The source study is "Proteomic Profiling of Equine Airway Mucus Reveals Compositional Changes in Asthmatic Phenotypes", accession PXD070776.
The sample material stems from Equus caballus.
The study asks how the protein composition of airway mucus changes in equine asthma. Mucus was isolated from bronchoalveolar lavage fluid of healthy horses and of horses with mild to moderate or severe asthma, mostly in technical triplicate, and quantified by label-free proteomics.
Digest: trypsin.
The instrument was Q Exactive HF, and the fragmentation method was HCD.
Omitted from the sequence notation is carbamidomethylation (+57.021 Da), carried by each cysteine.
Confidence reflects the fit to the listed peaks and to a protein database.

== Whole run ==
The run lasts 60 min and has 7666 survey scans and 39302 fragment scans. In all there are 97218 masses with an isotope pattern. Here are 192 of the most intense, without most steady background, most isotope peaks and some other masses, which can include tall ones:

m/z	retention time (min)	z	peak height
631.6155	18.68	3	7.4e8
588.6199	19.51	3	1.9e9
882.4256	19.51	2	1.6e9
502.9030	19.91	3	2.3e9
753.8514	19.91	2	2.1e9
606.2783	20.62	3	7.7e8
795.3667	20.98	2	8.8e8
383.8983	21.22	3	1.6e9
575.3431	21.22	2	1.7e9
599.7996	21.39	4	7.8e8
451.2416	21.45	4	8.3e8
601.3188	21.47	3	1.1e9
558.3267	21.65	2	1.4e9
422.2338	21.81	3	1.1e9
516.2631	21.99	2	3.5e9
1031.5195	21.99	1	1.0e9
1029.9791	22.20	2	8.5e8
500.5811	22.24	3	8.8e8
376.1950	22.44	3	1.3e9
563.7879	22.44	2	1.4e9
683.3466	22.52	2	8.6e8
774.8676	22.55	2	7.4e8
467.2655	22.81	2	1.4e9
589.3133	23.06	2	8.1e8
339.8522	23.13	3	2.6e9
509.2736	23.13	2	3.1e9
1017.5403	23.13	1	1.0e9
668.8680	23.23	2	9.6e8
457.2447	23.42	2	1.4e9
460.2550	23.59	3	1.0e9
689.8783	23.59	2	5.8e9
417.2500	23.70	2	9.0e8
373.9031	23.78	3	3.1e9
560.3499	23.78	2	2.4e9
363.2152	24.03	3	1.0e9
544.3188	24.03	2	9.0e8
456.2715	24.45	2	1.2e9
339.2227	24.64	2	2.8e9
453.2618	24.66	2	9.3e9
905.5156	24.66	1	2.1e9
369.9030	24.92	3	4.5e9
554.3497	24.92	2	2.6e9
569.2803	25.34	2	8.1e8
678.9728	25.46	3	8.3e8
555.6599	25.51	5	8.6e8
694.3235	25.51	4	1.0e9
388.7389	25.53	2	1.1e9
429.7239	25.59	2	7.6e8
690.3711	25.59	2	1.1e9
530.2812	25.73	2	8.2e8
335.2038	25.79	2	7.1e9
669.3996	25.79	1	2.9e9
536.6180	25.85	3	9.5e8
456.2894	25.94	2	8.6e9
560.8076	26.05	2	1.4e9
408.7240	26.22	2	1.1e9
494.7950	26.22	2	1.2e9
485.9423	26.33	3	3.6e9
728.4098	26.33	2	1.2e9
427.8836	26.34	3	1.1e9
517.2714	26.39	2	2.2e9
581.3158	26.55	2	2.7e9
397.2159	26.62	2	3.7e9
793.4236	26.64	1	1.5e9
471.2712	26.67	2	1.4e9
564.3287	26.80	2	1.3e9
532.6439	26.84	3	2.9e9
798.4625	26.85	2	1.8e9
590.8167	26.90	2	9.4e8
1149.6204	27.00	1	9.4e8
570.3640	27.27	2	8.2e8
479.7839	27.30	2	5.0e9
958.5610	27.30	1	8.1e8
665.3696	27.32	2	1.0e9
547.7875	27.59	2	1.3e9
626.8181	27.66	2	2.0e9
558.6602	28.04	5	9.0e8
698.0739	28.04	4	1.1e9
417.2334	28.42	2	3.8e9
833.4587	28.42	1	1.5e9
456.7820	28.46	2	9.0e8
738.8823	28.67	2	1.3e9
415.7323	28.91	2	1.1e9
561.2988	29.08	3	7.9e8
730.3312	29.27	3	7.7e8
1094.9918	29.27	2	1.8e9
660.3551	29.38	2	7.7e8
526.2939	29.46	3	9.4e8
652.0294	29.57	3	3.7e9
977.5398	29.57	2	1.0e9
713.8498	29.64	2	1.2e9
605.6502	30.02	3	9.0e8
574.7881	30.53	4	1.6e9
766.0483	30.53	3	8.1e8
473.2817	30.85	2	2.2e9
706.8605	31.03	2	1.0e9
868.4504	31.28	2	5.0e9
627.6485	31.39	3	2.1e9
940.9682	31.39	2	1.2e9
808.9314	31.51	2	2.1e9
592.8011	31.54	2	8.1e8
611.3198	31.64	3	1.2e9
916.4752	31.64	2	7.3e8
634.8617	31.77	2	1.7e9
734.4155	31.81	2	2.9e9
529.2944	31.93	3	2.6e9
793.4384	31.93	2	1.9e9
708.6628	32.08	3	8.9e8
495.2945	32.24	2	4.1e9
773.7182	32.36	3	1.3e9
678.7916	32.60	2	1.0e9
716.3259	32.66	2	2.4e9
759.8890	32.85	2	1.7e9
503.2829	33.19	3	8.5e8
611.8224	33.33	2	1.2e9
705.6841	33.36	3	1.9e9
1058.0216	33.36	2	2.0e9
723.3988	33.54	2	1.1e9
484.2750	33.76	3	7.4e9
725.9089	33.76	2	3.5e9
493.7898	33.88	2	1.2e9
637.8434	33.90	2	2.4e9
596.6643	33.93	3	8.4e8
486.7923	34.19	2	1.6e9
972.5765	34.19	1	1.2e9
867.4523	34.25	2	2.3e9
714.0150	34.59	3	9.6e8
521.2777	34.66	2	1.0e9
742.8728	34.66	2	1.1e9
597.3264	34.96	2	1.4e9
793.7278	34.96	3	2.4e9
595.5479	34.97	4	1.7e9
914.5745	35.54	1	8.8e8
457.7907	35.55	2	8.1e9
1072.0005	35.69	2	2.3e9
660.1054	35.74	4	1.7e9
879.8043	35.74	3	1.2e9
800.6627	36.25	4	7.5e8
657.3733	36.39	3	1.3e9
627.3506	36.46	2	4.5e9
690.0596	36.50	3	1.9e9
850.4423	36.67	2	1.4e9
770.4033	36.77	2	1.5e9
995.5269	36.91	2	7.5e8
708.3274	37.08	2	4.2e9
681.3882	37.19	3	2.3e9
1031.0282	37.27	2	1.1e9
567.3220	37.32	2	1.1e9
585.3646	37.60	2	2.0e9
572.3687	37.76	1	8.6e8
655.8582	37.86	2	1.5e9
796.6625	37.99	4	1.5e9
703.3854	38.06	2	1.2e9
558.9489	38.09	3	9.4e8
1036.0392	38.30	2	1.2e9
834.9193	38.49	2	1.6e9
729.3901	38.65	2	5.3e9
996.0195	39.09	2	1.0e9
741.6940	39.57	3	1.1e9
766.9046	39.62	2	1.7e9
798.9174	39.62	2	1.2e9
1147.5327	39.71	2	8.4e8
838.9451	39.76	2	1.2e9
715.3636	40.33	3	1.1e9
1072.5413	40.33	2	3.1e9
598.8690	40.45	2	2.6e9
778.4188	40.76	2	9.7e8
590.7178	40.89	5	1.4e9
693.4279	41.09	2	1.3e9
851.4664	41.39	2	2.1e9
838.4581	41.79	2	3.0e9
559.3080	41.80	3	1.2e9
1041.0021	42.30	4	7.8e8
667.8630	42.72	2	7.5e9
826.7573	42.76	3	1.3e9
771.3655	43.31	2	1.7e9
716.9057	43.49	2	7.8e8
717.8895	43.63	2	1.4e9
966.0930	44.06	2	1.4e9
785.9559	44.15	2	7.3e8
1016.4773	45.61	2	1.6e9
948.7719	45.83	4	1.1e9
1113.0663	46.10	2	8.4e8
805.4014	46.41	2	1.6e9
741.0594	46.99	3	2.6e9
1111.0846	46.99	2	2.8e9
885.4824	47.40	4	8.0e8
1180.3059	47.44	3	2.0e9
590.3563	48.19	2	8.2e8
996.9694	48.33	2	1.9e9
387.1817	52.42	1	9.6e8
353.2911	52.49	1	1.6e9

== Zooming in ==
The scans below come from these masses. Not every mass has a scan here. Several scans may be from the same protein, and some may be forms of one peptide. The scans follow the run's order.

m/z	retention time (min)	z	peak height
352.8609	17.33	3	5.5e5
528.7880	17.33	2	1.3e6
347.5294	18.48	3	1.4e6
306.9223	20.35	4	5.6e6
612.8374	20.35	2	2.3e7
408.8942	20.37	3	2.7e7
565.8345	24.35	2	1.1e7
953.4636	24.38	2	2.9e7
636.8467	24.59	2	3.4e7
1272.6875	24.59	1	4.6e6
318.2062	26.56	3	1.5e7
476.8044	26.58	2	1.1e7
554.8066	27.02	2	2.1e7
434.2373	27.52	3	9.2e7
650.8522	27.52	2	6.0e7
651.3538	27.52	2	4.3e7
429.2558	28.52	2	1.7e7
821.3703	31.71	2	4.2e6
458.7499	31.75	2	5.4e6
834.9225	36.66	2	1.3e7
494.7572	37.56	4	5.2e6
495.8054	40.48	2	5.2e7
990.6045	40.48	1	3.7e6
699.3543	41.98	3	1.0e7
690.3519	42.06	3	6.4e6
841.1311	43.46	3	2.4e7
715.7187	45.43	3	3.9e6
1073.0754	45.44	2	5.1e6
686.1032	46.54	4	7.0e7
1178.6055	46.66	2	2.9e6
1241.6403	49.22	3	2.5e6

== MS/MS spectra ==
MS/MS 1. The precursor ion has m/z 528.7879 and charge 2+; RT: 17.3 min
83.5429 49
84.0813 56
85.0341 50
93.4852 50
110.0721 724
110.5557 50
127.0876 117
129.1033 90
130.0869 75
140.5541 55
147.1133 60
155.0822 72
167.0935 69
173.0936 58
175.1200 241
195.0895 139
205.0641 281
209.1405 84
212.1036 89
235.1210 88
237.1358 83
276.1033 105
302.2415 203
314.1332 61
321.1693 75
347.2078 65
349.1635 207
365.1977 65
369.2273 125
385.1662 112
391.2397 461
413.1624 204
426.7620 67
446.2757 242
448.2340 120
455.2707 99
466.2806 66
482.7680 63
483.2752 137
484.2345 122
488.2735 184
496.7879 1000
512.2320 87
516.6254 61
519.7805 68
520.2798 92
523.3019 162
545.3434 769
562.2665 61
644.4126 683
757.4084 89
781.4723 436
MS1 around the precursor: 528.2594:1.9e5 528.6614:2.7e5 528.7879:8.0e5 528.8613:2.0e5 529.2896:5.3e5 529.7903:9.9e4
Peak assignments: {"parent-CH4SO^2": 496.7879, "y5": 545.3434, "imm(H)": 110.0721, "y6": 644.4126, "y7^2": 391.2397, "y7": 781.4723, "b2": 205.0641, "y4": 446.2757, "y1": 175.1200, "b4-CH4SO": 349.1635, "b4": 413.1624, "a5": 484.2345, "b5-CH4SO": 448.2340, "a4": 385.1662, "b3": 276.1033, "y9^2": 455.2707, "parent-NH3^2": 520.2798, "b3-CH4SO": 212.1036, "b5": 512.2320, "int HV-CO": 209.1405, "int HV": 237.1358, "int TA-H2O": 155.0822, "parent-H2O^2": 519.7805, "y8^2": 426.7620, "int GAHV": 365.1977, "y3": 347.2078, "int TA": 173.0936}
First choice: M[Oxidation]GAHVVVTAR, near certain
Protein: 11-beta-hydroxysteroid dehydrogenase 1 (HSD11B1, F7BL00)

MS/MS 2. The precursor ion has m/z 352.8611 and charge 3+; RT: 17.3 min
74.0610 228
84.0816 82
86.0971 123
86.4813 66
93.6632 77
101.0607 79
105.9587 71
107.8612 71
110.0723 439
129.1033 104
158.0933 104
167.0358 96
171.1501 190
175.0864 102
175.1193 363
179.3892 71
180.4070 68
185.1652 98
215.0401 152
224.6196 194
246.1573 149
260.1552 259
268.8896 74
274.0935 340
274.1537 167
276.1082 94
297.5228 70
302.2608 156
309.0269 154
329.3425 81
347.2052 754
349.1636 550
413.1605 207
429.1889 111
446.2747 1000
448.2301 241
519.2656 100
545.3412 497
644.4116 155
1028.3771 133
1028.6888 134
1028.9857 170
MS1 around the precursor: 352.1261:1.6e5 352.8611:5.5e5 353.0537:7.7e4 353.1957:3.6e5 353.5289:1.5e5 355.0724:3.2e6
The same neutral mass as scan 1, in a different charge state and at about the same time. The peaks in common include scan 1's b4, y1, y3, y4, y5 and y6.
Peak assignments: {"y4": 446.2747, "y3": 347.2052, "b4-CH4SO": 349.1636, "y5": 545.3412, "imm(H)": 110.0723, "y1": 175.1193, "b5-CH4SO": 448.2301, "imm(T)": 74.0610, "b4": 413.1605, "y6": 644.4116, "y2": 246.1573, "y1-NH3": 158.0933}
First choice: M[Oxidation]GAHVVVTAR, near certain
Protein: 11-beta-hydroxysteroid dehydrogenase 1 (HSD11B1, F7BL00)

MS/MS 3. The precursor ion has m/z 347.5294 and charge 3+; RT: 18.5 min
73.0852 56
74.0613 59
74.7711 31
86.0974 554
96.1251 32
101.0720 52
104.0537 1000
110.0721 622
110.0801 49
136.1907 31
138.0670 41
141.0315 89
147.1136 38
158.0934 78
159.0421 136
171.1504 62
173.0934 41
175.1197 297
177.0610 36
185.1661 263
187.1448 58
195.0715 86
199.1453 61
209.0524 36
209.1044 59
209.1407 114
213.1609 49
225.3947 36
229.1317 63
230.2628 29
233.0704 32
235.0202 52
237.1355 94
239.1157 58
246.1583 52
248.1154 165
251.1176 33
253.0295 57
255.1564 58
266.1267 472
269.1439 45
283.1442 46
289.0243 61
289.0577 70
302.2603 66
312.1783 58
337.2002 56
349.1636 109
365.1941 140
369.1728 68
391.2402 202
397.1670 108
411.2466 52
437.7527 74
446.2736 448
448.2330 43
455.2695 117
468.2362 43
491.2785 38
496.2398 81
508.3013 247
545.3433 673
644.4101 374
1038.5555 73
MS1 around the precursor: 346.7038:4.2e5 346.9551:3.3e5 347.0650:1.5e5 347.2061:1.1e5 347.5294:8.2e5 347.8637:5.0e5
Relative to scan 1, the neutral mass is about 15.99 Da lighter. The peaks in common include that scan's y1, y4, y5, y6, y7^2 and y9^2. Shifted by that mass: scan 1's b4 to 397.1670, b5 to 496.2398.
Peak assignments: {"imm(M)": 104.0537, "y5": 545.3433, "imm(H)": 110.0721, "int GAH": 266.1267, "y4": 446.2736, "y6": 644.4101, "y1": 175.1197, "y7^2": 391.2402, "int GAHV": 365.1941, "y9^2": 455.2695, "int HV-CO": 209.1407, "b4": 397.1670, "int HV": 237.1355, "b5": 496.2398, "y1-NH3": 158.0934, "a4": 369.1728, "y2-NH3": 229.1317, "int VV-CO": 171.1504, "int VV": 199.1453, "int AH": 209.1044, "imm(T)": 74.0613, "y2": 246.1583, "int TA": 173.0934}
First choice: MGAHVVVTAR, near certain
Protein: 11-beta-hydroxysteroid dehydrogenase 1 (HSD11B1, F7BL00)

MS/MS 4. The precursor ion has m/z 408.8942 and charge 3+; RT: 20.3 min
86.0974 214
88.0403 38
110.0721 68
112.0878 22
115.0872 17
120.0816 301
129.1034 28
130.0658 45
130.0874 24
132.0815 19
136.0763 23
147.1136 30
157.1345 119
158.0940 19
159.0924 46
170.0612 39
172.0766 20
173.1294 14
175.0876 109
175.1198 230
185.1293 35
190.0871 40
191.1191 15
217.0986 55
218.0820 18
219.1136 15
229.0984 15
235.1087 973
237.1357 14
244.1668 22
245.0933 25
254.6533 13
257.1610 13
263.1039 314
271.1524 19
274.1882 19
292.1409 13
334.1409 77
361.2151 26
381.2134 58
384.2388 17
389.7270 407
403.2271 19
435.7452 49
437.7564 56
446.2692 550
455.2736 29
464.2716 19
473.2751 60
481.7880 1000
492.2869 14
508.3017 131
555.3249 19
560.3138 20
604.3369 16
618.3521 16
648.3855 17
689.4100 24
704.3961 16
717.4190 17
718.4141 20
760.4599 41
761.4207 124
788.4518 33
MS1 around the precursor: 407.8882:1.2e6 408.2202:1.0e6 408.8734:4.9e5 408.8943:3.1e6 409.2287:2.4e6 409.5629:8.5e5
Peak assignments: {"y9^2": 481.7880, "a2": 235.1087, "y8^2": 446.2692, "y7^2": 389.7270, "b2": 263.1039, "imm(F)": 120.0816, "y1": 175.1198, "imm(L/I)": 86.0974, "y4": 508.3017, "y7-NH3": 761.4207, "int AL-CO": 157.1345, "b3": 334.1409, "imm(H)": 110.0721, "y9-NH3^2": 473.2751, "y7-NH3^2": 381.2134, "y8-NH3^2": 437.7564, "a1": 88.0403, "int AL": 185.1293, "y6^2": 361.2151, "b2-H2O": 245.0933, "imm(R-NH3)": 112.0878, "y2": 274.1882, "int GGR": 271.1524, "y1-NH3": 158.0940, "y10^2": 555.3249, "int LGGR": 384.2388, "y6-NH3": 704.3961, "int FA": 219.1136, "int FA-CO": 191.1191, "int HV": 237.1357, "y4^2": 254.6533, "y2-NH3": 257.1610}
First choice: DFALGGRPHVR, near certain
Protein: CD109 antigen (CD109, A0A3Q2H3X2)

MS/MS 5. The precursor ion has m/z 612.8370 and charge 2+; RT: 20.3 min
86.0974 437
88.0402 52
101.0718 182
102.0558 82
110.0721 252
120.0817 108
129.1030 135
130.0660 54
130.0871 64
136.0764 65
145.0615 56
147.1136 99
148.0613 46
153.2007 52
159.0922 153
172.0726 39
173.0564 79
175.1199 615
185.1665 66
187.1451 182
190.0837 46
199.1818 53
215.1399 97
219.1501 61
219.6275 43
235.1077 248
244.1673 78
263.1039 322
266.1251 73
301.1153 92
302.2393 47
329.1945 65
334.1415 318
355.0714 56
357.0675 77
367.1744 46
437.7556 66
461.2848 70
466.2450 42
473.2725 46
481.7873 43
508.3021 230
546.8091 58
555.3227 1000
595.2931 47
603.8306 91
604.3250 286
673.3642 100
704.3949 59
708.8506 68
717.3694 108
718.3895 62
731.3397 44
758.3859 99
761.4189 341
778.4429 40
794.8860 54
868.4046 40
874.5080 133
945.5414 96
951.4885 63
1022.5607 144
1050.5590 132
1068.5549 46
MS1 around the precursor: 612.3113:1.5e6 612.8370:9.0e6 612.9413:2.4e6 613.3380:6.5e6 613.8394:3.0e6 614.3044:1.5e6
The same neutral mass as scan 4, at another charge and at about the same time. Recurring here: scan 4's b2, b3, y1, y4, y9^2 and y10^2.
Peak assignments: {"y10^2": 555.3227, "y1": 175.1199, "imm(L/I)": 86.0974, "y7-NH3": 761.4189, "b2": 263.1039, "b3": 334.1415, "parent-NH3^2": 604.3250, "imm(H)": 110.0721, "a2": 235.1077, "y4": 508.3021, "a10": 1022.5607, "y8-NH3": 874.5080, "b10": 1050.5590, "imm(F)": 120.0817, "b7": 717.3694, "y9-NH3": 945.5414, "parent-H2O^2": 603.8306, "y8-NH3^2": 437.7556, "b9": 951.4885, "y6-NH3": 704.3949, "y10-NH3^2": 546.8091, "a1": 88.0402, "y9-NH3^2": 473.2725, "y9^2": 481.7873, "y7": 778.4429}
First choice: DFALGGRPHVR, near certain
Protein: CD109 antigen (CD109, A0A3Q2H3X2)

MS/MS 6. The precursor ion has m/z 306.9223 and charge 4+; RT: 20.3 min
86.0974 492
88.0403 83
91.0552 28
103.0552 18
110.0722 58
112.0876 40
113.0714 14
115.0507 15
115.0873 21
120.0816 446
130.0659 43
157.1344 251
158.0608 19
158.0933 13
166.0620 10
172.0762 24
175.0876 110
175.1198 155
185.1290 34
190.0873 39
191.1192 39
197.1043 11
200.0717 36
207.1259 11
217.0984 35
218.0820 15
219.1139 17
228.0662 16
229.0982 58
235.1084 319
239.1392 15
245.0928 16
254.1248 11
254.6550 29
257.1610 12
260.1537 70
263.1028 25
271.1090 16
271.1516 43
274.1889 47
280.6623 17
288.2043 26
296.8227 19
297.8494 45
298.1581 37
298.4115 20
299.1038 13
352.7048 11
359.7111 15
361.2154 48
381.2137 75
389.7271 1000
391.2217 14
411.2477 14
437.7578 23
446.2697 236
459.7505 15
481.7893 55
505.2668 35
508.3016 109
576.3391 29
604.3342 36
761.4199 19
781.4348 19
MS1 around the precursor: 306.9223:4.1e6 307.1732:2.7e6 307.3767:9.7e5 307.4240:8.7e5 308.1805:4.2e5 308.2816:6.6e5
Same neutral mass as scan 5, in a different charge state and at about the same time. Recurring here: scan 5's b2, y1, y4 and y9^2.
Peak assignments: {"y7^2": 389.7271, "imm(L/I)": 86.0974, "imm(F)": 120.0816, "a2": 235.1084, "int AL-CO": 157.1344, "y8^2": 446.2697, "y1": 175.1198, "y4": 508.3016, "a1": 88.0403, "y7-NH3^2": 381.2137, "y7^3": 260.1537, "imm(H)": 110.0722, "y9^2": 481.7893, "y6^2": 361.2154, "y2": 274.1889, "y8^3": 297.8494, "int GGR": 271.1516, "imm(R-NH3)": 112.0876, "int FA-CO": 191.1192, "int AL": 185.1290, "y4^2": 254.6550, "b2": 263.1028, "y8-NH3^2": 437.7578, "y7-NH3": 761.4199, "int FA": 219.1139, "b2-H2O": 245.0928, "int GG": 115.0507, "int RPH": 391.2217, "y3": 411.2477, "y1-NH3": 158.0933, "y2-NH3": 257.1610, "y6-NH3^2": 352.7048}
First choice: DFALGGRPHVR, near certain
Protein: CD109 antigen (CD109, A0A3Q2H3X2)

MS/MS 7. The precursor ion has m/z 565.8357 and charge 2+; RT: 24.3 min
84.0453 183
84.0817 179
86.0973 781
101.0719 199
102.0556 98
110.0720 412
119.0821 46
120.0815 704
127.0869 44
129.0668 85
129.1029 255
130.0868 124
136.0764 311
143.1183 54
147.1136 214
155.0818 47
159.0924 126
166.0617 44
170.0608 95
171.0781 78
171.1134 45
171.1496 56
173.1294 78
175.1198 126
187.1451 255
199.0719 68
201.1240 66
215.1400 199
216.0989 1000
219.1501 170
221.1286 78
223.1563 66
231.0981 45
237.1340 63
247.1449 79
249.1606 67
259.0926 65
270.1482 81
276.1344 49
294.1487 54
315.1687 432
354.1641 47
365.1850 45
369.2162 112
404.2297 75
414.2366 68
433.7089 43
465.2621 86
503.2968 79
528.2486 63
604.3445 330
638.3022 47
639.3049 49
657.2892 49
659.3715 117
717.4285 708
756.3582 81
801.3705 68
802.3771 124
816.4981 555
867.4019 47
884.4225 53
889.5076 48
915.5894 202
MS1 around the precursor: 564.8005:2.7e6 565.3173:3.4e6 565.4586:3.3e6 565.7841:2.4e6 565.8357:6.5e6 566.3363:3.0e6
Peak assignments: {"b2": 216.0989, "imm(L/I)": 86.0973, "y6": 717.4285, "y7": 816.4981, "b3": 315.1687, "y5": 604.3445, "int IT-CO": 187.1451, "int IT": 215.1400, "imm(Q)": 101.0719, "imm(Q-NH3)": 84.0453, "y1": 175.1198, "y4": 503.2968, "int TV-CO": 173.1294, "y3": 404.2297, "b4": 414.2366, "b2-NH3": 199.0719, "int TV": 201.1240}
First choice: TNVVITVTQR, near certain
Protein: CD109 antigen (CD109, A0A3Q2H3X2)

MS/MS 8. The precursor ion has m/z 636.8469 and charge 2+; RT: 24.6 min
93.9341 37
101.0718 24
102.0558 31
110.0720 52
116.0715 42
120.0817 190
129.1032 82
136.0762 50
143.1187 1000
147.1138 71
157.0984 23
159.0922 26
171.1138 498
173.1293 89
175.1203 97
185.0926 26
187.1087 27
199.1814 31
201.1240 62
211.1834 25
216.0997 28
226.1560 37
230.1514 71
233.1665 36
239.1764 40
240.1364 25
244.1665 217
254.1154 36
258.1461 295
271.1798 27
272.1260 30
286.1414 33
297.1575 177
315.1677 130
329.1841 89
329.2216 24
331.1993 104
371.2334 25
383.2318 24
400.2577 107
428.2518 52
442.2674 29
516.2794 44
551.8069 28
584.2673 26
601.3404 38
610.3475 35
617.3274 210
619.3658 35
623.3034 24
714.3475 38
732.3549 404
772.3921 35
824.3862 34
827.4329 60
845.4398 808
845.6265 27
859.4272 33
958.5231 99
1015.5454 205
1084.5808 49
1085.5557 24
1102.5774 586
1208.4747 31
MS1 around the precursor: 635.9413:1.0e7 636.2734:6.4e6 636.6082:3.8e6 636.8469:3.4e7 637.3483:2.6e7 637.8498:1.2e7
Peak assignments: {"a2": 143.1187, "y8": 845.4398, "y11": 1102.5774, "b2": 171.1138, "y7": 732.3549, "b3": 258.1461, "y2": 244.1665, "y6": 617.3274, "y10": 1015.5454, "b4-H2O": 297.1575, "b4": 315.1677, "a5": 400.2577, "y3": 331.1993, "y9": 958.5231, "y1-H2O": 129.1032, "y1": 147.1138, "a3": 230.1514, "y8-H2O": 827.4329, "b5": 428.2518, "y5": 516.2794, "y7-H2O": 714.3475, "y2-H2O": 226.1560, "int TN": 216.0997, "int VS": 187.1087, "int SP": 185.0926, "int SGIL": 371.2334, "b3-H2O": 240.1364, "y11-NH3": 1085.5557, "int SP-CO": 157.0984}
First choice: AVSGILDTNASPK, near certain
Protein: 11-beta-hydroxysteroid dehydrogenase 1 (HSD11B1, F7BL00)

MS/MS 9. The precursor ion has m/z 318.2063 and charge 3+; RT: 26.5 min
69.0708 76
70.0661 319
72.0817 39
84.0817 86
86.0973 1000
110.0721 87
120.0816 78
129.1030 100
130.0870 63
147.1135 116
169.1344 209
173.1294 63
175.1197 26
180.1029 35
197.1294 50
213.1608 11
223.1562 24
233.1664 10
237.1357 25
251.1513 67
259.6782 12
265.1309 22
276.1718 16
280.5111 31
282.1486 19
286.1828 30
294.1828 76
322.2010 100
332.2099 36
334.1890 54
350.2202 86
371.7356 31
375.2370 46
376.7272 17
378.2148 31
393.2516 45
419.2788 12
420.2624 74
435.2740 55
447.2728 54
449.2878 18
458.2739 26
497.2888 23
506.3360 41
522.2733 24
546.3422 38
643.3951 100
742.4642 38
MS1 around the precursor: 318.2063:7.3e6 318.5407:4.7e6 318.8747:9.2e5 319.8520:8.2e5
Peak assignments: {"imm(L/I)": 86.0973, "imm(P)": 70.0661, "y1": 147.1135, "y1-H2O": 129.1030, "y5": 643.3951, "y5^2": 322.2010, "imm(H)": 110.0721, "imm(K-NH3)": 84.0817, "int VHL": 350.2202, "imm(F)": 120.0816, "y2": 294.1828, "y7^2": 420.2624, "int HL": 251.1513, "y1-NH3": 130.0870, "int PVH": 334.1890, "b4": 447.2728, "y3^2": 197.1294, "y3": 393.2516, "y4": 506.3360, "imm(V)": 72.0817, "int PVHLV": 546.3422, "y6": 742.4642, "y7^3": 280.5111, "y6^2": 371.7356, "int VH": 237.1357, "int HL-CO": 223.1562, "int HLVF": 497.2888, "int VHLV": 449.2878, "y2-H2O": 276.1718, "a4": 419.2788, "int LV": 213.1608}
First choice: IPVHLVFK, near certain
Protein: CD109 antigen (CD109, A0A3Q2H3X2)

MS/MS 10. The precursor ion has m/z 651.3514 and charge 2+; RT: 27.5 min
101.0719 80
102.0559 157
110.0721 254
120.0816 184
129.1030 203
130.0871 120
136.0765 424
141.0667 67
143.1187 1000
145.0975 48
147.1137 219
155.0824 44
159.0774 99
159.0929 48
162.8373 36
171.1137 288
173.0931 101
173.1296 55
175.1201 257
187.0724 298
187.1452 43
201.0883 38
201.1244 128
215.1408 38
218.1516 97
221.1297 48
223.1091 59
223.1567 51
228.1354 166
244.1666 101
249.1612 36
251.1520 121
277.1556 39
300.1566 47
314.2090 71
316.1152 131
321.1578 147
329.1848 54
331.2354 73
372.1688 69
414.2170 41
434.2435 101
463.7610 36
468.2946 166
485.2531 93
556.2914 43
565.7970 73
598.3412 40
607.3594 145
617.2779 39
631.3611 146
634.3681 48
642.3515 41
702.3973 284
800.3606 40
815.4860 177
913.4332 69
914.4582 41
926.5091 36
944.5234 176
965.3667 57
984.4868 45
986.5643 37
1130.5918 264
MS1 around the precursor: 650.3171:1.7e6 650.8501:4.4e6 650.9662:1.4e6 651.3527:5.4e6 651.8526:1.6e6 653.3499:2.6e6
Peak assignments: {"a2": 143.1187, "imm(Y)": 136.0765, "int GE": 187.0724, "b2": 171.1137, "y6": 702.3973, "y10": 1130.5918, "imm(H)": 110.0721, "y1": 147.1137, "y1-H2O": 129.1030, "y7": 815.4860, "y8": 944.5234, "b3": 228.1354, "y4": 468.2946, "imm(E)": 102.0559, "y5": 631.3611, "int GEE": 316.1152, "y2-NH3": 201.1244, "int HL": 251.1520, "y1-NH3": 130.0871, "int GE-CO": 159.0774, "y2": 218.1516, "int IAYH": 485.2531, "y3": 331.2354, "y10^2": 565.7970, "y3-NH3": 314.2090, "int AYH": 372.1688, "int HL-CO": 223.1567, "int IGE": 300.1566, "int YHL": 414.2170, "y8-H2O^2": 463.7610, "y8-H2O": 926.5091}
First choice: GIGEEIAYHLAK isolated at M+1, near certain
Protein: 11-beta-hydroxysteroid dehydrogenase 1 (HSD11B1, F7BL00)

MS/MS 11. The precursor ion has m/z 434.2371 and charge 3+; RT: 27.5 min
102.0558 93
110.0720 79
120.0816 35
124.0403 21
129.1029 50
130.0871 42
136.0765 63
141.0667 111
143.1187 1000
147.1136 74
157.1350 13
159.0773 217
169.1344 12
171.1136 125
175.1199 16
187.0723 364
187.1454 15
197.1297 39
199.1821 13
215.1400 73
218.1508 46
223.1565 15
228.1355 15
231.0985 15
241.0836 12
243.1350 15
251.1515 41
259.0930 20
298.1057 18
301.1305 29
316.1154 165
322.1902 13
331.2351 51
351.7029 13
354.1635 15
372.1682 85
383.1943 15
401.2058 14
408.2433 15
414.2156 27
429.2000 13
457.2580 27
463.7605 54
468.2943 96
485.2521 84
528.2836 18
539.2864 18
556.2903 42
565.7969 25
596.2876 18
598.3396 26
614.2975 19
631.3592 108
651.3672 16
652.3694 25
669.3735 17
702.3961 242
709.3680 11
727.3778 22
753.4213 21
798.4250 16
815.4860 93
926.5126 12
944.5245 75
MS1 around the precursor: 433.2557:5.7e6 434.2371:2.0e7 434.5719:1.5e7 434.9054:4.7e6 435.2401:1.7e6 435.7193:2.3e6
Peak assignments: {"a2": 143.1187, "int GE": 187.0723, "y6": 702.3961, "int GE-CO": 159.0773, "int GEE": 316.1154, "b2": 171.1136, "y5": 631.3592, "y4": 468.2943, "imm(E)": 102.0558, "y7": 815.4860, "int AYH": 372.1682, "int IAYH": 485.2521, "imm(H)": 110.0720, "y8": 944.5245, "y1": 147.1136, "int EI-CO": 215.1400, "imm(Y)": 136.0765, "y8-H2O^2": 463.7605, "y3": 331.2351, "y1-H2O": 129.1029, "y2": 218.1508, "y1-NH3": 130.0871, "int HL": 251.1515, "int YH": 301.1305, "int YHL": 414.2156, "y10^2": 565.7969, "int EE": 259.0930, "y9-H2O^2": 528.2836, "int GEE-H2O": 298.1057, "int HL-CO": 223.1565, "b3": 228.1355, "int EE-CO": 231.0985, "y7^2": 408.2433, "int EI": 243.1350, "int HLA": 322.1902, "int IGEE": 429.2000, "y6^2": 351.7029, "int EE-H2O": 241.0836, "y8-H2O": 926.5126}
First choice: GIGEEIAYHLAK, near certain
Protein: 11-beta-hydroxysteroid dehydrogenase 1 (HSD11B1, F7BL00)

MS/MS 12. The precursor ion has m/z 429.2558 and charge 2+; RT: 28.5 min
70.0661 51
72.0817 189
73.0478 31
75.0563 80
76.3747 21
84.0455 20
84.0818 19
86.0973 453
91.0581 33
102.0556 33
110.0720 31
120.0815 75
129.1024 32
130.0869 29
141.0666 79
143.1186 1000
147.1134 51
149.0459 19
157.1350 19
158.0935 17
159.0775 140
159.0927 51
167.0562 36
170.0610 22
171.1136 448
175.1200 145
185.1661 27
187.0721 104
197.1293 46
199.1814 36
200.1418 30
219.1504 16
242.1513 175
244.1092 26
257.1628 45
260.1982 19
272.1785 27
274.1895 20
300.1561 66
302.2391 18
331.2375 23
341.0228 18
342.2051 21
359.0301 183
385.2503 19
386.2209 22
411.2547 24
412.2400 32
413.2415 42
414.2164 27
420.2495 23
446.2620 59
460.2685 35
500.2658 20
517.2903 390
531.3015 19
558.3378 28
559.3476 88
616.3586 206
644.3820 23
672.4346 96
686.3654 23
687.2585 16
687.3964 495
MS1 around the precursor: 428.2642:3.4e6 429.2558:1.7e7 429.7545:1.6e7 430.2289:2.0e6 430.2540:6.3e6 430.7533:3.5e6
Peak assignments: {"a2": 143.1186, "y5": 687.3964, "imm(L/I)": 86.0973, "b2": 171.1136, "y1": 175.1200, "b3": 300.1561, "imm(E)": 102.0556, "parent-H2O^2": 420.2495, "b6^2": 342.2051, "imm(E-H2O)": 84.0455, "y1-NH3": 158.0935}
First choice: GLERRAR, long shot / GLERQVR, long shot / LGQ[Deamidated]LRGGR, long shot
Different peptides fit this precursor.

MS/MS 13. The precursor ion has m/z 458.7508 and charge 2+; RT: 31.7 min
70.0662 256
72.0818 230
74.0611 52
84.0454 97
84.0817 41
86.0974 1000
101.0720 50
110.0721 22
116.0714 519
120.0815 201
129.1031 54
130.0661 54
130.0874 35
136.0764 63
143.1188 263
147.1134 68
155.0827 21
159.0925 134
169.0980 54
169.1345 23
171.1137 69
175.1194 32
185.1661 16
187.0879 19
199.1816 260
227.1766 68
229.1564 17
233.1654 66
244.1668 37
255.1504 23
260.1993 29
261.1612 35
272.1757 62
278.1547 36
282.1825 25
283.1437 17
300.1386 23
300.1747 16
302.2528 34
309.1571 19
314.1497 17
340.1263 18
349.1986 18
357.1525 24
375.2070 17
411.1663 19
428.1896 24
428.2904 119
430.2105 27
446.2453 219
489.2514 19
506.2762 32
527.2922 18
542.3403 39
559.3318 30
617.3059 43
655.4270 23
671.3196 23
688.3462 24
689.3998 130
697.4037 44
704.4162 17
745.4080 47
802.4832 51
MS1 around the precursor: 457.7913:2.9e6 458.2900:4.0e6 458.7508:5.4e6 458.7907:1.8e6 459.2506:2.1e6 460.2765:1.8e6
Peak assignments: {"imm(L/I)": 86.0974, "y1": 116.0714, "imm(P)": 70.0662, "imm(F)": 120.0815, "imm(Q-NH3)": 84.0454, "a2": 233.1654, "imm(Q)": 101.0720, "b5": 617.3059, "b2": 261.1612, "y3-H2O": 282.1825, "int NNQ": 357.1525, "int NNQA": 428.1896, "b6": 688.3462, "b6-NH3": 671.3196, "b4": 489.2514, "int NQA": 314.1497, "y2": 229.1564, "b3": 375.2070}
First choice: FINNQALP, near certain
Protein: 11-beta-hydroxysteroid dehydrogenase 1 (HSD11B1, F7BL00)

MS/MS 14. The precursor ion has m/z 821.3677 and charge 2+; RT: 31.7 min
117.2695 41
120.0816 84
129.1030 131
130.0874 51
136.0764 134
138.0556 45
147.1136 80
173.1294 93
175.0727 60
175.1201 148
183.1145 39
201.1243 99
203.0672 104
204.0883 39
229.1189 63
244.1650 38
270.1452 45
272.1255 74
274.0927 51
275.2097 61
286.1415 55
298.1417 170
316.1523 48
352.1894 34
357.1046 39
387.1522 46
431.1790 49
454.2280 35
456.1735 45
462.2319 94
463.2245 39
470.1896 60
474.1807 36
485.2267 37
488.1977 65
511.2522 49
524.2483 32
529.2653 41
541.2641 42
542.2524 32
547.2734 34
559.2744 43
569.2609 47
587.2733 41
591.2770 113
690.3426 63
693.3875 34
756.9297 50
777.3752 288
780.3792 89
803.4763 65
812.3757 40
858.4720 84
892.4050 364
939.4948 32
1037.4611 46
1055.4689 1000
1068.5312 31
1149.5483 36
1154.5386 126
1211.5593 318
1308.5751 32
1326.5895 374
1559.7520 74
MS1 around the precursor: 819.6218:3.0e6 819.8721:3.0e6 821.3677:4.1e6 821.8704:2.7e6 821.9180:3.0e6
Peak assignments: {"y9": 1055.4689, "y12": 1326.5895, "y8": 892.4050, "y11": 1211.5593, "y7": 777.3752, "b3-H2O": 298.1417, "y1": 175.1201, "imm(Y)": 136.0764, "y10": 1154.5386, "y5": 591.2770, "b2": 203.0672, "int SI": 201.1243, "y4": 462.2319, "int SI-CO": 173.1294, "int DGV": 272.1255, "b5": 488.1977, "int ID": 229.1189, "y6": 690.3426, "a2": 175.0727, "b5-H2O": 470.1896, "int IDG": 286.1415, "b4": 431.1790, "b3": 316.1523, "b6-H2O": 569.2609, "y9-H2O": 1037.4611, "a6": 559.2744, "b6": 587.2733, "int SI-H2O": 183.1145, "y12-H2O": 1308.5751}
First choice: DSIDGVYDSVESAER, near certain
Protein: CD109 antigen (CD109, A0A3Q2H3X2)

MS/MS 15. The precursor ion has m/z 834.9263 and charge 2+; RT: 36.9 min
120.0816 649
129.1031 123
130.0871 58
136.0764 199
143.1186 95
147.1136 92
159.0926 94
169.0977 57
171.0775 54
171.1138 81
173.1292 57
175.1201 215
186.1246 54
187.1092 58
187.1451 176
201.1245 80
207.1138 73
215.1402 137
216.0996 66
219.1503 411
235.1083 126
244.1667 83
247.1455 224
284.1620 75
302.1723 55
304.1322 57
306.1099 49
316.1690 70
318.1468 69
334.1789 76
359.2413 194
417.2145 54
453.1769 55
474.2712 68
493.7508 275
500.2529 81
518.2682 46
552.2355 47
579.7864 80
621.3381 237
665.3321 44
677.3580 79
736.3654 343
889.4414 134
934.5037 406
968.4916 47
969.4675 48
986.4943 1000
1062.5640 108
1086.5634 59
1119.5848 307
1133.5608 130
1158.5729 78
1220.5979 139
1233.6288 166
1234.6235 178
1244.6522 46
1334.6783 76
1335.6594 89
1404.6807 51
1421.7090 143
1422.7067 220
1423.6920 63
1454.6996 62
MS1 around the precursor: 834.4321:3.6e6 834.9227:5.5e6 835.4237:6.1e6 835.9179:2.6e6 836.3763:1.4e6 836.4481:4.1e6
Peak assignments: {"y10": 986.4943, "imm(F)": 120.0816, "y10^2": 493.7508, "y1": 175.1201, "a2": 187.1451, "y12": 1220.5979, "b2": 215.1402, "y9": 889.4414, "y11": 1133.5608, "y7": 677.3580, "b3-H2O": 284.1620, "int GSA": 216.0996, "b14": 1423.6920, "y14": 1454.6996, "b3": 302.1723, "y10-NH3": 969.4675, "y10-H2O": 968.4916, "b5-H2O": 518.2682, "b6-H2O": 665.3321}
First choice: TLSFSFPPDTVSGSAR, very likely
Protein: CD109 antigen (CD109, A0A3Q2H3X2)
Apparently also in the isolation window: VFSTNGQVVDFDAIR (2+, m/z 834.42): b2 247.1455, b3 334.1789, y3 359.2413, y4 474.2712, y5 621.3381, y6 736.3654, y8 934.5037, y9 1062.5640, y10 1119.5848, y11 1233.6288, y12 1334.6783, y13 1421.7090

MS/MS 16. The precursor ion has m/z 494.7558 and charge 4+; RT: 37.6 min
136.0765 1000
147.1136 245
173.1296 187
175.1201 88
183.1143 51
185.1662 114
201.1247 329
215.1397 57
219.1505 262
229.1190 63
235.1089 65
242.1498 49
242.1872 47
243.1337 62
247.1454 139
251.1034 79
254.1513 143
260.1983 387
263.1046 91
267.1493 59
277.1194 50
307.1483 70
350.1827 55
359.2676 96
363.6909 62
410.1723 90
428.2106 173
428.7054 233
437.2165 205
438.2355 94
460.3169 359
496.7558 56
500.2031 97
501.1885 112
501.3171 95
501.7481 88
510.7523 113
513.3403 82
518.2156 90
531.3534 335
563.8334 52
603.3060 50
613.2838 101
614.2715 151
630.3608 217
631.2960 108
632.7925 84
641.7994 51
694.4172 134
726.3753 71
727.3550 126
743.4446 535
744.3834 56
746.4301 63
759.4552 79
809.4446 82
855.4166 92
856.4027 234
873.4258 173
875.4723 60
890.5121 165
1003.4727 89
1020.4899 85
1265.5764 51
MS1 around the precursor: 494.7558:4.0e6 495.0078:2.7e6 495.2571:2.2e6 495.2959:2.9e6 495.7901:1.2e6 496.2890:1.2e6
Peak assignments: {"imm(Y)": 136.0765, "y2": 260.1983, "y4": 460.3169, "y5": 531.3534, "int TV": 201.1247, "y1": 147.1136, "b7-NH3": 856.4027, "b7-NH3^2": 428.7054, "b7^2": 437.2165, "int TV-CO": 173.1296, "b7-H2O^2": 428.2106, "b7": 873.4258, "b5-NH3": 614.2715, "y6": 694.4172, "b6-NH3": 727.3550, "b8^2": 510.7523, "b4-NH3": 501.1885, "b5": 631.2960, "b5-H2O": 613.2838, "b4-H2O": 500.2031, "y3": 359.2676, "b7-H2O": 855.4166, "int FD": 263.1046, "b4": 518.2156, "int FFD": 410.1723, "b8-NH3": 1003.4727, "b8-H2O^2": 501.7481, "b8": 1020.4899, "b10-H2O^2": 632.7925, "y5-H2O": 513.3403, "y7": 809.4446, "b6-H2O": 726.3753, "b5-H2O^2": 307.1483, "int YA": 235.1089, "b6-H2O^2": 363.6909, "int IE": 243.1337, "int IE-CO": 215.1397, "b6": 744.3834, "b10-NH3": 1265.5764, "int TV-H2O": 183.1143, "b10^2": 641.7994, "a5": 603.3060, "int EF": 277.1194, "y2-H2O": 242.1872}
First choice: QHDHIIEFFDYATVLK, near certain
Protein: CD109 antigen (CD109, A0A3Q2H3X2)

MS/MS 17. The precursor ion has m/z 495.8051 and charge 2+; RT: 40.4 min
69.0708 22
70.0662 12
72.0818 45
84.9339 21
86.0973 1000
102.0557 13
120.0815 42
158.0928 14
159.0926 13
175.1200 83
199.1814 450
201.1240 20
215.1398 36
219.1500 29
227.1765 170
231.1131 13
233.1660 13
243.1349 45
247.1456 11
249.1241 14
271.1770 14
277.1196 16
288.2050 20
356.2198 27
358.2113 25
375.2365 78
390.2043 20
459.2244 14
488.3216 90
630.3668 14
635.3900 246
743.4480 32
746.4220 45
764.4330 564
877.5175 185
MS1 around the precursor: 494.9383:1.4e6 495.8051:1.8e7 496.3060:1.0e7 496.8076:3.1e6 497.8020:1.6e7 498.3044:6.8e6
Peak assignments: {"imm(L/I)": 86.0973, "y6": 764.4330, "a2": 199.1814, "y5": 635.3900, "y7": 877.5175, "b2": 227.1765, "y4": 488.3216, "y1": 175.1200, "y3": 375.2365, "int LE": 243.1349, "y6-H2O": 746.4220, "imm(F)": 120.0815, "int LE-CO": 215.1398, "b3": 356.2198, "y3-NH3": 358.2113, "y2": 288.2050, "int LEF": 390.2043, "int LS": 201.1240, "int EF": 277.1196, "int EF-CO": 249.1241, "y1-NH3": 158.0928, "y2-NH3": 271.1770, "imm(E)": 102.0557}
First choice: ILEFLSLR, near certain
Protein: 11-beta-hydroxysteroid dehydrogenase 1 (HSD11B1, F7BL00)

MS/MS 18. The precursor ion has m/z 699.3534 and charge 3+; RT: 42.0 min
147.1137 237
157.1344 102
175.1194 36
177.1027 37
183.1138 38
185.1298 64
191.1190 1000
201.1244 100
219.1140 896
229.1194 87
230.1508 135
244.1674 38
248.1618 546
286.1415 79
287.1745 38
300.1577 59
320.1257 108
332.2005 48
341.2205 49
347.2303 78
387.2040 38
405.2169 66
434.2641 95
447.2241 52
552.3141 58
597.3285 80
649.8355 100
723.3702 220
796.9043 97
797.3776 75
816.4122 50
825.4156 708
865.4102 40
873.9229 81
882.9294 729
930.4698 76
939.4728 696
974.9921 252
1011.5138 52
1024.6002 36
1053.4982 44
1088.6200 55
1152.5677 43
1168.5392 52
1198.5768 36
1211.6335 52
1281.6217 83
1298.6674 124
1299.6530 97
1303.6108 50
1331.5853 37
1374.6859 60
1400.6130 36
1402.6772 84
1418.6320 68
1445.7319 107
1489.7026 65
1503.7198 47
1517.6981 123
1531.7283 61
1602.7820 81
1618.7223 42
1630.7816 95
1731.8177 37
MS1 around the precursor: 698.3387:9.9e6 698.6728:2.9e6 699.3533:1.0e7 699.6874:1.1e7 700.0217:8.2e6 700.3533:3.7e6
Peak assignments: {"a2": 191.1190, "b2": 219.1140, "y15^2": 882.9294, "y14^2": 825.4156, "y16^2": 939.4728, "y2": 248.1618, "y17^2": 974.9921, "y1": 147.1137, "y12^2": 723.3702, "y2-H2O": 230.1508, "y11": 1298.6674, "int DGF": 320.1257, "y12": 1445.7319, "int AL-CO": 157.1344, "y11^2": 649.8355, "int SI": 201.1244, "y13^2": 796.9043, "y4": 434.2641, "int LD": 229.1194, "y15-H2O^2": 873.9229, "y5": 597.3285, "int LDG": 286.1415, "y3": 347.2303, "y16-H2O^2": 930.4698, "int AL": 185.1298, "int ALD": 300.1577, "y8": 1011.5138, "b4": 447.2241, "y10": 1211.6335, "y14-H2O^2": 816.4122, "b3": 332.2005, "int SI-H2O": 183.1138, "b15-H2O": 1731.8177}
First choice: FALDGFFSSIREEYSVTK, near certain
Protein: 11-beta-hydroxysteroid dehydrogenase 1 (HSD11B1, F7BL00)

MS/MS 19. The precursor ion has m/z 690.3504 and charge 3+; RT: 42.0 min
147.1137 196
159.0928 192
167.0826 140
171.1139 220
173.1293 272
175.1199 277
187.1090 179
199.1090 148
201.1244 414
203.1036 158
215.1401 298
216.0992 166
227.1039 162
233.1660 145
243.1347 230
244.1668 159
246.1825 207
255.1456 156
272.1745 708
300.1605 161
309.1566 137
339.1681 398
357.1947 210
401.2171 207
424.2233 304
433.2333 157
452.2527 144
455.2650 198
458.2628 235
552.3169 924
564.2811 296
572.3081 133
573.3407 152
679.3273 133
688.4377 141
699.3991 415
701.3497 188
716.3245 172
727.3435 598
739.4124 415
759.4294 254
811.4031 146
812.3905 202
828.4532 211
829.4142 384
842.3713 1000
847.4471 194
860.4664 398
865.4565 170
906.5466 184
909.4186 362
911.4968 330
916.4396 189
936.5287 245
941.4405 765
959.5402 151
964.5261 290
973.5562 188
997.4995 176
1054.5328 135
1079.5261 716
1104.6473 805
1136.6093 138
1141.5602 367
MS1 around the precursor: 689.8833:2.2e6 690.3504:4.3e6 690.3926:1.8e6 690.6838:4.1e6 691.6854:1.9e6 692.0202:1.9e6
Peak assignments: {"y6": 842.3713, "y7": 941.4405, "y2": 272.1745, "y5": 727.3435, "b8": 829.4142, "y9": 1141.5602, "y4": 564.2811, "y1": 175.1199, "y3": 401.2171, "b8-NH3": 812.3905, "b2": 187.1090, "b10-H2O": 997.4995, "b7": 716.3245, "y2-NH3": 255.1456, "b8-H2O": 811.4031, "y8": 1054.5328}
First choice: VSNTQDALVSIVDYYEPR, near certain
Protein: CD109 antigen (CD109, A0A3Q2H3X2)

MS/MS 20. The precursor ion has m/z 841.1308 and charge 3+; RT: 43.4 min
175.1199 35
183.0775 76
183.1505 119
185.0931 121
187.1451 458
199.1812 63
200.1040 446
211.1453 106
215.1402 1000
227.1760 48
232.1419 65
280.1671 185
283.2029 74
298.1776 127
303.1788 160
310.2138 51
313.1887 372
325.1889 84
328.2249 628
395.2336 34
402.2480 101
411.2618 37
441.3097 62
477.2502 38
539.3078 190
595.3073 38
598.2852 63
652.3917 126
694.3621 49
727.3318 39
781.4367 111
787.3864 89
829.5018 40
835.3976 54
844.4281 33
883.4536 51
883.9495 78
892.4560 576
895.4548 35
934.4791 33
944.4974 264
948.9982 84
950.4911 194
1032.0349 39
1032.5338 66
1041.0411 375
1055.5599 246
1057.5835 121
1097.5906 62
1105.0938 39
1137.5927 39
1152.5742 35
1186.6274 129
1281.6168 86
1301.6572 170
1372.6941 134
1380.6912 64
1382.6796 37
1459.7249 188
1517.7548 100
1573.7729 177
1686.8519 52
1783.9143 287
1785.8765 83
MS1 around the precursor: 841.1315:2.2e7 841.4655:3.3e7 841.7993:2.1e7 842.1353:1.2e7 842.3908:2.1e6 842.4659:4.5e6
Peak assignments: {"b2": 215.1402, "b3": 328.2249, "y16^2": 892.4560, "a2": 187.1451, "y19^2": 1041.0411, "y16": 1783.9143, "y8": 944.4974, "y5": 539.3078, "y13": 1459.7249, "int LPS-H2O": 280.1671, "y14": 1573.7729, "y11": 1301.6572, "y3": 303.1788, "y12": 1372.6941, "y10": 1186.6274, "int LPS": 298.1776, "y6": 652.3917, "y9": 1057.5835, "int PS": 185.0931, "int LP-CO": 183.1505, "y7": 781.4367, "int LP": 211.1453, "y4": 402.2480, "y14^2": 787.3864, "int PLN": 325.1889, "y17^2": 948.9982, "y16-NH3^2": 883.9495, "y19-NH3^2": 1032.5338, "y2": 232.1419, "int LI-CO": 199.1812, "int PLNSAD": 598.2852, "y20^2": 1097.5906, "b4": 441.3097, "y15": 1686.8519, "y16-H2O^2": 883.4536, "b3-H2O": 310.2138, "int LI": 227.1760, "y19-H2O^2": 1032.0349, "int ILPS": 411.2618, "y1": 175.1199, "int PSLP": 395.2336}
First choice: TLILPSLPLNSADEIYELHVAGR, near certain
Protein: CD109 antigen (CD109, A0A3Q2H3X2)

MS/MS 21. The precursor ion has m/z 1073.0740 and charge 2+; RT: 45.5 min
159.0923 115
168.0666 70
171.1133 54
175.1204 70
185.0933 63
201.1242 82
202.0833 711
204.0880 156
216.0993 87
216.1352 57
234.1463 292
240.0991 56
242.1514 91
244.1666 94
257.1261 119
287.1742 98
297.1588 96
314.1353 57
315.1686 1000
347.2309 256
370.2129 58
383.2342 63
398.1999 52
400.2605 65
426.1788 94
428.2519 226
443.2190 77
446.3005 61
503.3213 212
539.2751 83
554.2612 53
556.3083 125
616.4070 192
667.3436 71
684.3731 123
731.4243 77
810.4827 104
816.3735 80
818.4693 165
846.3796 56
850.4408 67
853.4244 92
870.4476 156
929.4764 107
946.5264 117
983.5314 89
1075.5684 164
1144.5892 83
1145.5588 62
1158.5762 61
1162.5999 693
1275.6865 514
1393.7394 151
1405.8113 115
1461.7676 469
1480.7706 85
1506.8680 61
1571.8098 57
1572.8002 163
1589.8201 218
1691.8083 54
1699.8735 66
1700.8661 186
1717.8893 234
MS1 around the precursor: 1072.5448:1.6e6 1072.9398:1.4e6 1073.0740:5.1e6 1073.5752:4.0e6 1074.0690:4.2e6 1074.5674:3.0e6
Peak assignments: {"b3": 315.1686, "b2": 202.0833, "y11": 1162.5999, "y12": 1275.6865, "y13": 1461.7676, "y2": 234.1463, "y3": 347.2309, "y15": 1717.8893, "b4": 428.2519, "y14": 1589.8201, "y5": 503.3213, "y6": 616.4070, "y15-NH3": 1700.8661, "y8": 818.4693, "y10": 1075.5684, "y14-NH3": 1572.8002, "b7": 870.4476, "b5": 556.3083, "b6": 684.3731, "int QQ": 257.1261, "y9": 946.5264, "imm(W)": 159.0923, "a3": 287.1742, "b3-H2O": 297.1588, "b7-NH3": 853.4244, "int IQ": 242.1514, "b8": 983.5314, "int QS": 216.0993, "y11-H2O": 1144.5892, "int LS": 201.1242, "b6-NH3": 667.3436, "y15-H2O^2": 850.4408, "y15-H2O": 1699.8735, "a4": 400.2605, "y4": 446.3005, "int IQQ": 370.2129, "y2-H2O": 216.1352, "y14-H2O": 1571.8098, "int LG": 171.1133}
First choice: SNLIQQWLSEQSDLGVISK, near certain
Protein: CD109 antigen (CD109, A0A3Q2H3X2)

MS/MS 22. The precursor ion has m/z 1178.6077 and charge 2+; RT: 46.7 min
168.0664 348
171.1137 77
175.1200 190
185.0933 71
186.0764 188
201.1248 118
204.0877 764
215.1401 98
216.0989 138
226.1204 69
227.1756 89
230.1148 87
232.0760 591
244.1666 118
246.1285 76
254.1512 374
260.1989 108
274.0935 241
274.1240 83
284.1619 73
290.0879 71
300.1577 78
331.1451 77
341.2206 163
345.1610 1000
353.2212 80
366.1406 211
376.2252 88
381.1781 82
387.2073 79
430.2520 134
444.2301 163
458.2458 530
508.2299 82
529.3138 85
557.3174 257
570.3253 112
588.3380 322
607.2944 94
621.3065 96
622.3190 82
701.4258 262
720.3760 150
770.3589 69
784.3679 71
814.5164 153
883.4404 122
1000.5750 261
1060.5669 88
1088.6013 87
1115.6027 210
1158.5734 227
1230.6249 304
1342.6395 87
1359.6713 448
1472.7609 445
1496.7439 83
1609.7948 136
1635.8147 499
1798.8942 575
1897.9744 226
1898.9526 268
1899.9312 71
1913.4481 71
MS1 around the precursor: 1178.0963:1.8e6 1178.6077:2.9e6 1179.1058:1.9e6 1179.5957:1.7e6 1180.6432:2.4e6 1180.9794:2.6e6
Peak assignments: {"b3": 345.1610, "b2": 232.0760, "y15": 1798.8942, "b4": 458.2458, "y14": 1635.8147, "y12": 1359.6713, "y13": 1472.7609, "y5": 588.3380, "y11": 1230.6249, "y6": 701.4258, "y9": 1000.5750, "b5": 557.3174, "y16": 1897.9744, "y10": 1115.6027, "int IIN": 341.2206, "y7": 814.5164, "b6": 720.3760, "a4": 430.2520, "b7": 883.4404, "y5-H2O": 570.3253, "y2": 260.1989, "y11-NH3^2": 607.2944, "int II": 227.1756, "int IVY": 376.2252, "y12-NH3": 1342.6395, "int CI": 274.1240, "int CII": 387.2073, "int GEI": 300.1577, "int CI-CO": 246.1285}
First choice: ACIIVYYIEDDGEIINDVLK isolated at M+1, near certain
Protein: CD109 antigen (CD109, A0A3Q2H3X2)

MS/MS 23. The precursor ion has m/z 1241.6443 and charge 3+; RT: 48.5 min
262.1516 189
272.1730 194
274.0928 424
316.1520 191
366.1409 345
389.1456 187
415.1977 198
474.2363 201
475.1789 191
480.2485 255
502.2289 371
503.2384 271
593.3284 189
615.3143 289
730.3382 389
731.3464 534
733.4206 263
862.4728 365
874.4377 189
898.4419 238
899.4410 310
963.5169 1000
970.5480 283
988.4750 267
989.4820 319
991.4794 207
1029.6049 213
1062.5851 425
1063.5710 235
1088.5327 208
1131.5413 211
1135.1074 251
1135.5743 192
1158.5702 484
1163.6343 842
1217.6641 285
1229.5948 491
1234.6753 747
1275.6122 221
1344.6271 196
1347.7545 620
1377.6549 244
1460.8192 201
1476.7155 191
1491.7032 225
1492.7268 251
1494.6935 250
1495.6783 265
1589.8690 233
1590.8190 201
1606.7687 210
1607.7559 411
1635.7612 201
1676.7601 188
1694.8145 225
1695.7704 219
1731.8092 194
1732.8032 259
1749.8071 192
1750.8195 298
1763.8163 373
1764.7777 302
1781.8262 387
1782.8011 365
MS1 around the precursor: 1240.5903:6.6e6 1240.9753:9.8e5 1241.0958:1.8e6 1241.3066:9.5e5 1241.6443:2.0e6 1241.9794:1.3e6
Peak assignments: {"y9": 963.5169, "y11": 1163.6343, "y12": 1234.6753, "y13": 1347.7545, "y10": 1062.5851, "b14": 1607.7559, "b16": 1781.8262, "b16-H2O": 1763.8163, "y8": 862.4728, "y12-NH3": 1217.6641, "y19^2": 970.5480, "y7": 733.4206, "int PGPVE": 480.2485, "b13": 1494.6935, "y15": 1589.8690, "b15": 1694.8145, "y14": 1460.8192, "y2": 262.1516, "b15-H2O": 1676.7601}
First choice: VMEFSDGLSEHVYLSSPGPVEILATVTESLTGISR isolated at M+2, very likely
Protein: CD109 antigen (CD109, A0A3Q2H3X2)

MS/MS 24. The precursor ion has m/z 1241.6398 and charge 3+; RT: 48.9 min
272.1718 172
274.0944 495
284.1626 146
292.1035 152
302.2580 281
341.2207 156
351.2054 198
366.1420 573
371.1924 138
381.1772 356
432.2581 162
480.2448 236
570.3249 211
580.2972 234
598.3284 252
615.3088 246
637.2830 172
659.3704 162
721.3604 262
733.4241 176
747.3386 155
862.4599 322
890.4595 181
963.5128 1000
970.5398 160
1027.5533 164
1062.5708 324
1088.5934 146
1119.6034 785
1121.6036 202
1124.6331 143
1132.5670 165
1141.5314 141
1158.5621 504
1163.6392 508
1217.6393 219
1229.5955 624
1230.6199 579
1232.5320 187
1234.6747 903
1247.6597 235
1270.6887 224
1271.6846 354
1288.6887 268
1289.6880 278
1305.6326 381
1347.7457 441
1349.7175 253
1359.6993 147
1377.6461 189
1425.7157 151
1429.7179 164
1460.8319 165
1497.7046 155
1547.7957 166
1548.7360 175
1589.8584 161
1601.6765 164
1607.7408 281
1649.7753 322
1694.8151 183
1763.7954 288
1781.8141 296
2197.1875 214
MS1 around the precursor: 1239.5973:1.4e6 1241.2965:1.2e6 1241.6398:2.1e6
Peak assignments: {"y9": 963.5128, "y12": 1234.6747, "y11": 1163.6392, "y13": 1347.7457, "y10": 1062.5708, "y8": 862.4599, "b16": 1781.8141, "b16-H2O": 1763.7954, "b14": 1607.7408, "int PGPVE": 480.2448, "y12-NH3": 1217.6393, "int PGPV": 351.2054, "b11": 1232.5320, "y7": 733.4241, "y14": 1460.8319, "y4": 432.2581, "y15": 1589.8584, "y19^2": 970.5398}
First choice: VMEFSDGLSEHVYLSSPGPVEILATVTESLTGISR isolated at M+2, very likely
Protein: CD109 antigen (CD109, A0A3Q2H3X2)

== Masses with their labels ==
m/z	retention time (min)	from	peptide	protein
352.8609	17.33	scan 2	M[Oxidation]GAHVVVTAR	HSD11B1
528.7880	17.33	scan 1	M[Oxidation]GAHVVVTAR	HSD11B1
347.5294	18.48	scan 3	MGAHVVVTAR	HSD11B1
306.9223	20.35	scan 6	DFALGGRPHVR	CD109
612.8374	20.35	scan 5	DFALGGRPHVR	CD109
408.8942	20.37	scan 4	DFALGGRPHVR	CD109
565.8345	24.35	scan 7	TNVVITVTQR	CD109
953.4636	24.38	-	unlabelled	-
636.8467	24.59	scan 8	AVSGILDTNASPK	HSD11B1
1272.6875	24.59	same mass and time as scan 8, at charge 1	AVSGILDTNASPK	HSD11B1
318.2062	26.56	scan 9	IPVHLVFK	CD109
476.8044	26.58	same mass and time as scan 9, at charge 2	IPVHLVFK	CD109
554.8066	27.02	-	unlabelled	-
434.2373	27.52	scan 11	GIGEEIAYHLAK	HSD11B1
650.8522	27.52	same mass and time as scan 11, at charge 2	GIGEEIAYHLAK	HSD11B1
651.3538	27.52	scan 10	GIGEEIAYHLAK isolated at M+1	HSD11B1
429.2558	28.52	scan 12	GLERRAR (only a guess)	-
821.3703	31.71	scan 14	DSIDGVYDSVESAER	CD109
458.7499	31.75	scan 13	FINNQALP	HSD11B1
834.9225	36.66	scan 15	TLSFSFPPDTVSGSAR	CD109
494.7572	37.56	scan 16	QHDHIIEFFDYATVLK	CD109
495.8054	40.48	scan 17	ILEFLSLR	HSD11B1
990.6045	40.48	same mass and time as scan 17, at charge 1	ILEFLSLR	HSD11B1
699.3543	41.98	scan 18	FALDGFFSSIREEYSVTK	HSD11B1
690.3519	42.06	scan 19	VSNTQDALVSIVDYYEPR	CD109
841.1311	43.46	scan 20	TLILPSLPLNSADEIYELHVAGR	CD109
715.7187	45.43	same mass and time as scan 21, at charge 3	SNLIQQWLSEQSDLGVISK	CD109
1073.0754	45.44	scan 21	SNLIQQWLSEQSDLGVISK	CD109
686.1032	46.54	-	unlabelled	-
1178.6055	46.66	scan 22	ACIIVYYIEDDGEIINDVLK isolated at M+1	CD109
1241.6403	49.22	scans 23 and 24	VMEFSDGLSEHVYLSSPGPVEILATVTESLTGISR isolated at M+2	CD109

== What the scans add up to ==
- Scans 1, 2, 3, 8, 10, 11, 13, 17 and 18: 6 peptides of 11-beta-hydroxysteroid dehydrogenase 1 (HSD11B1, F7BL00). These scans cover residues 103-124, 246-263, 284-296, 333-340 and 347-354 of its 354 residues.
- Scans 4, 5, 6, 7, 9, 14, 15, 16, 19, 20, 21, 22, 23 and 24: 11 peptides of CD109 antigen (CD109, A0A3Q2H3X2). These scans cover residues 162-184, 248-266, 377-411, 421-436, 462-471, 604-631, 724-738, 752-762, 954-969 and 1446-1463 of its 1520 residues.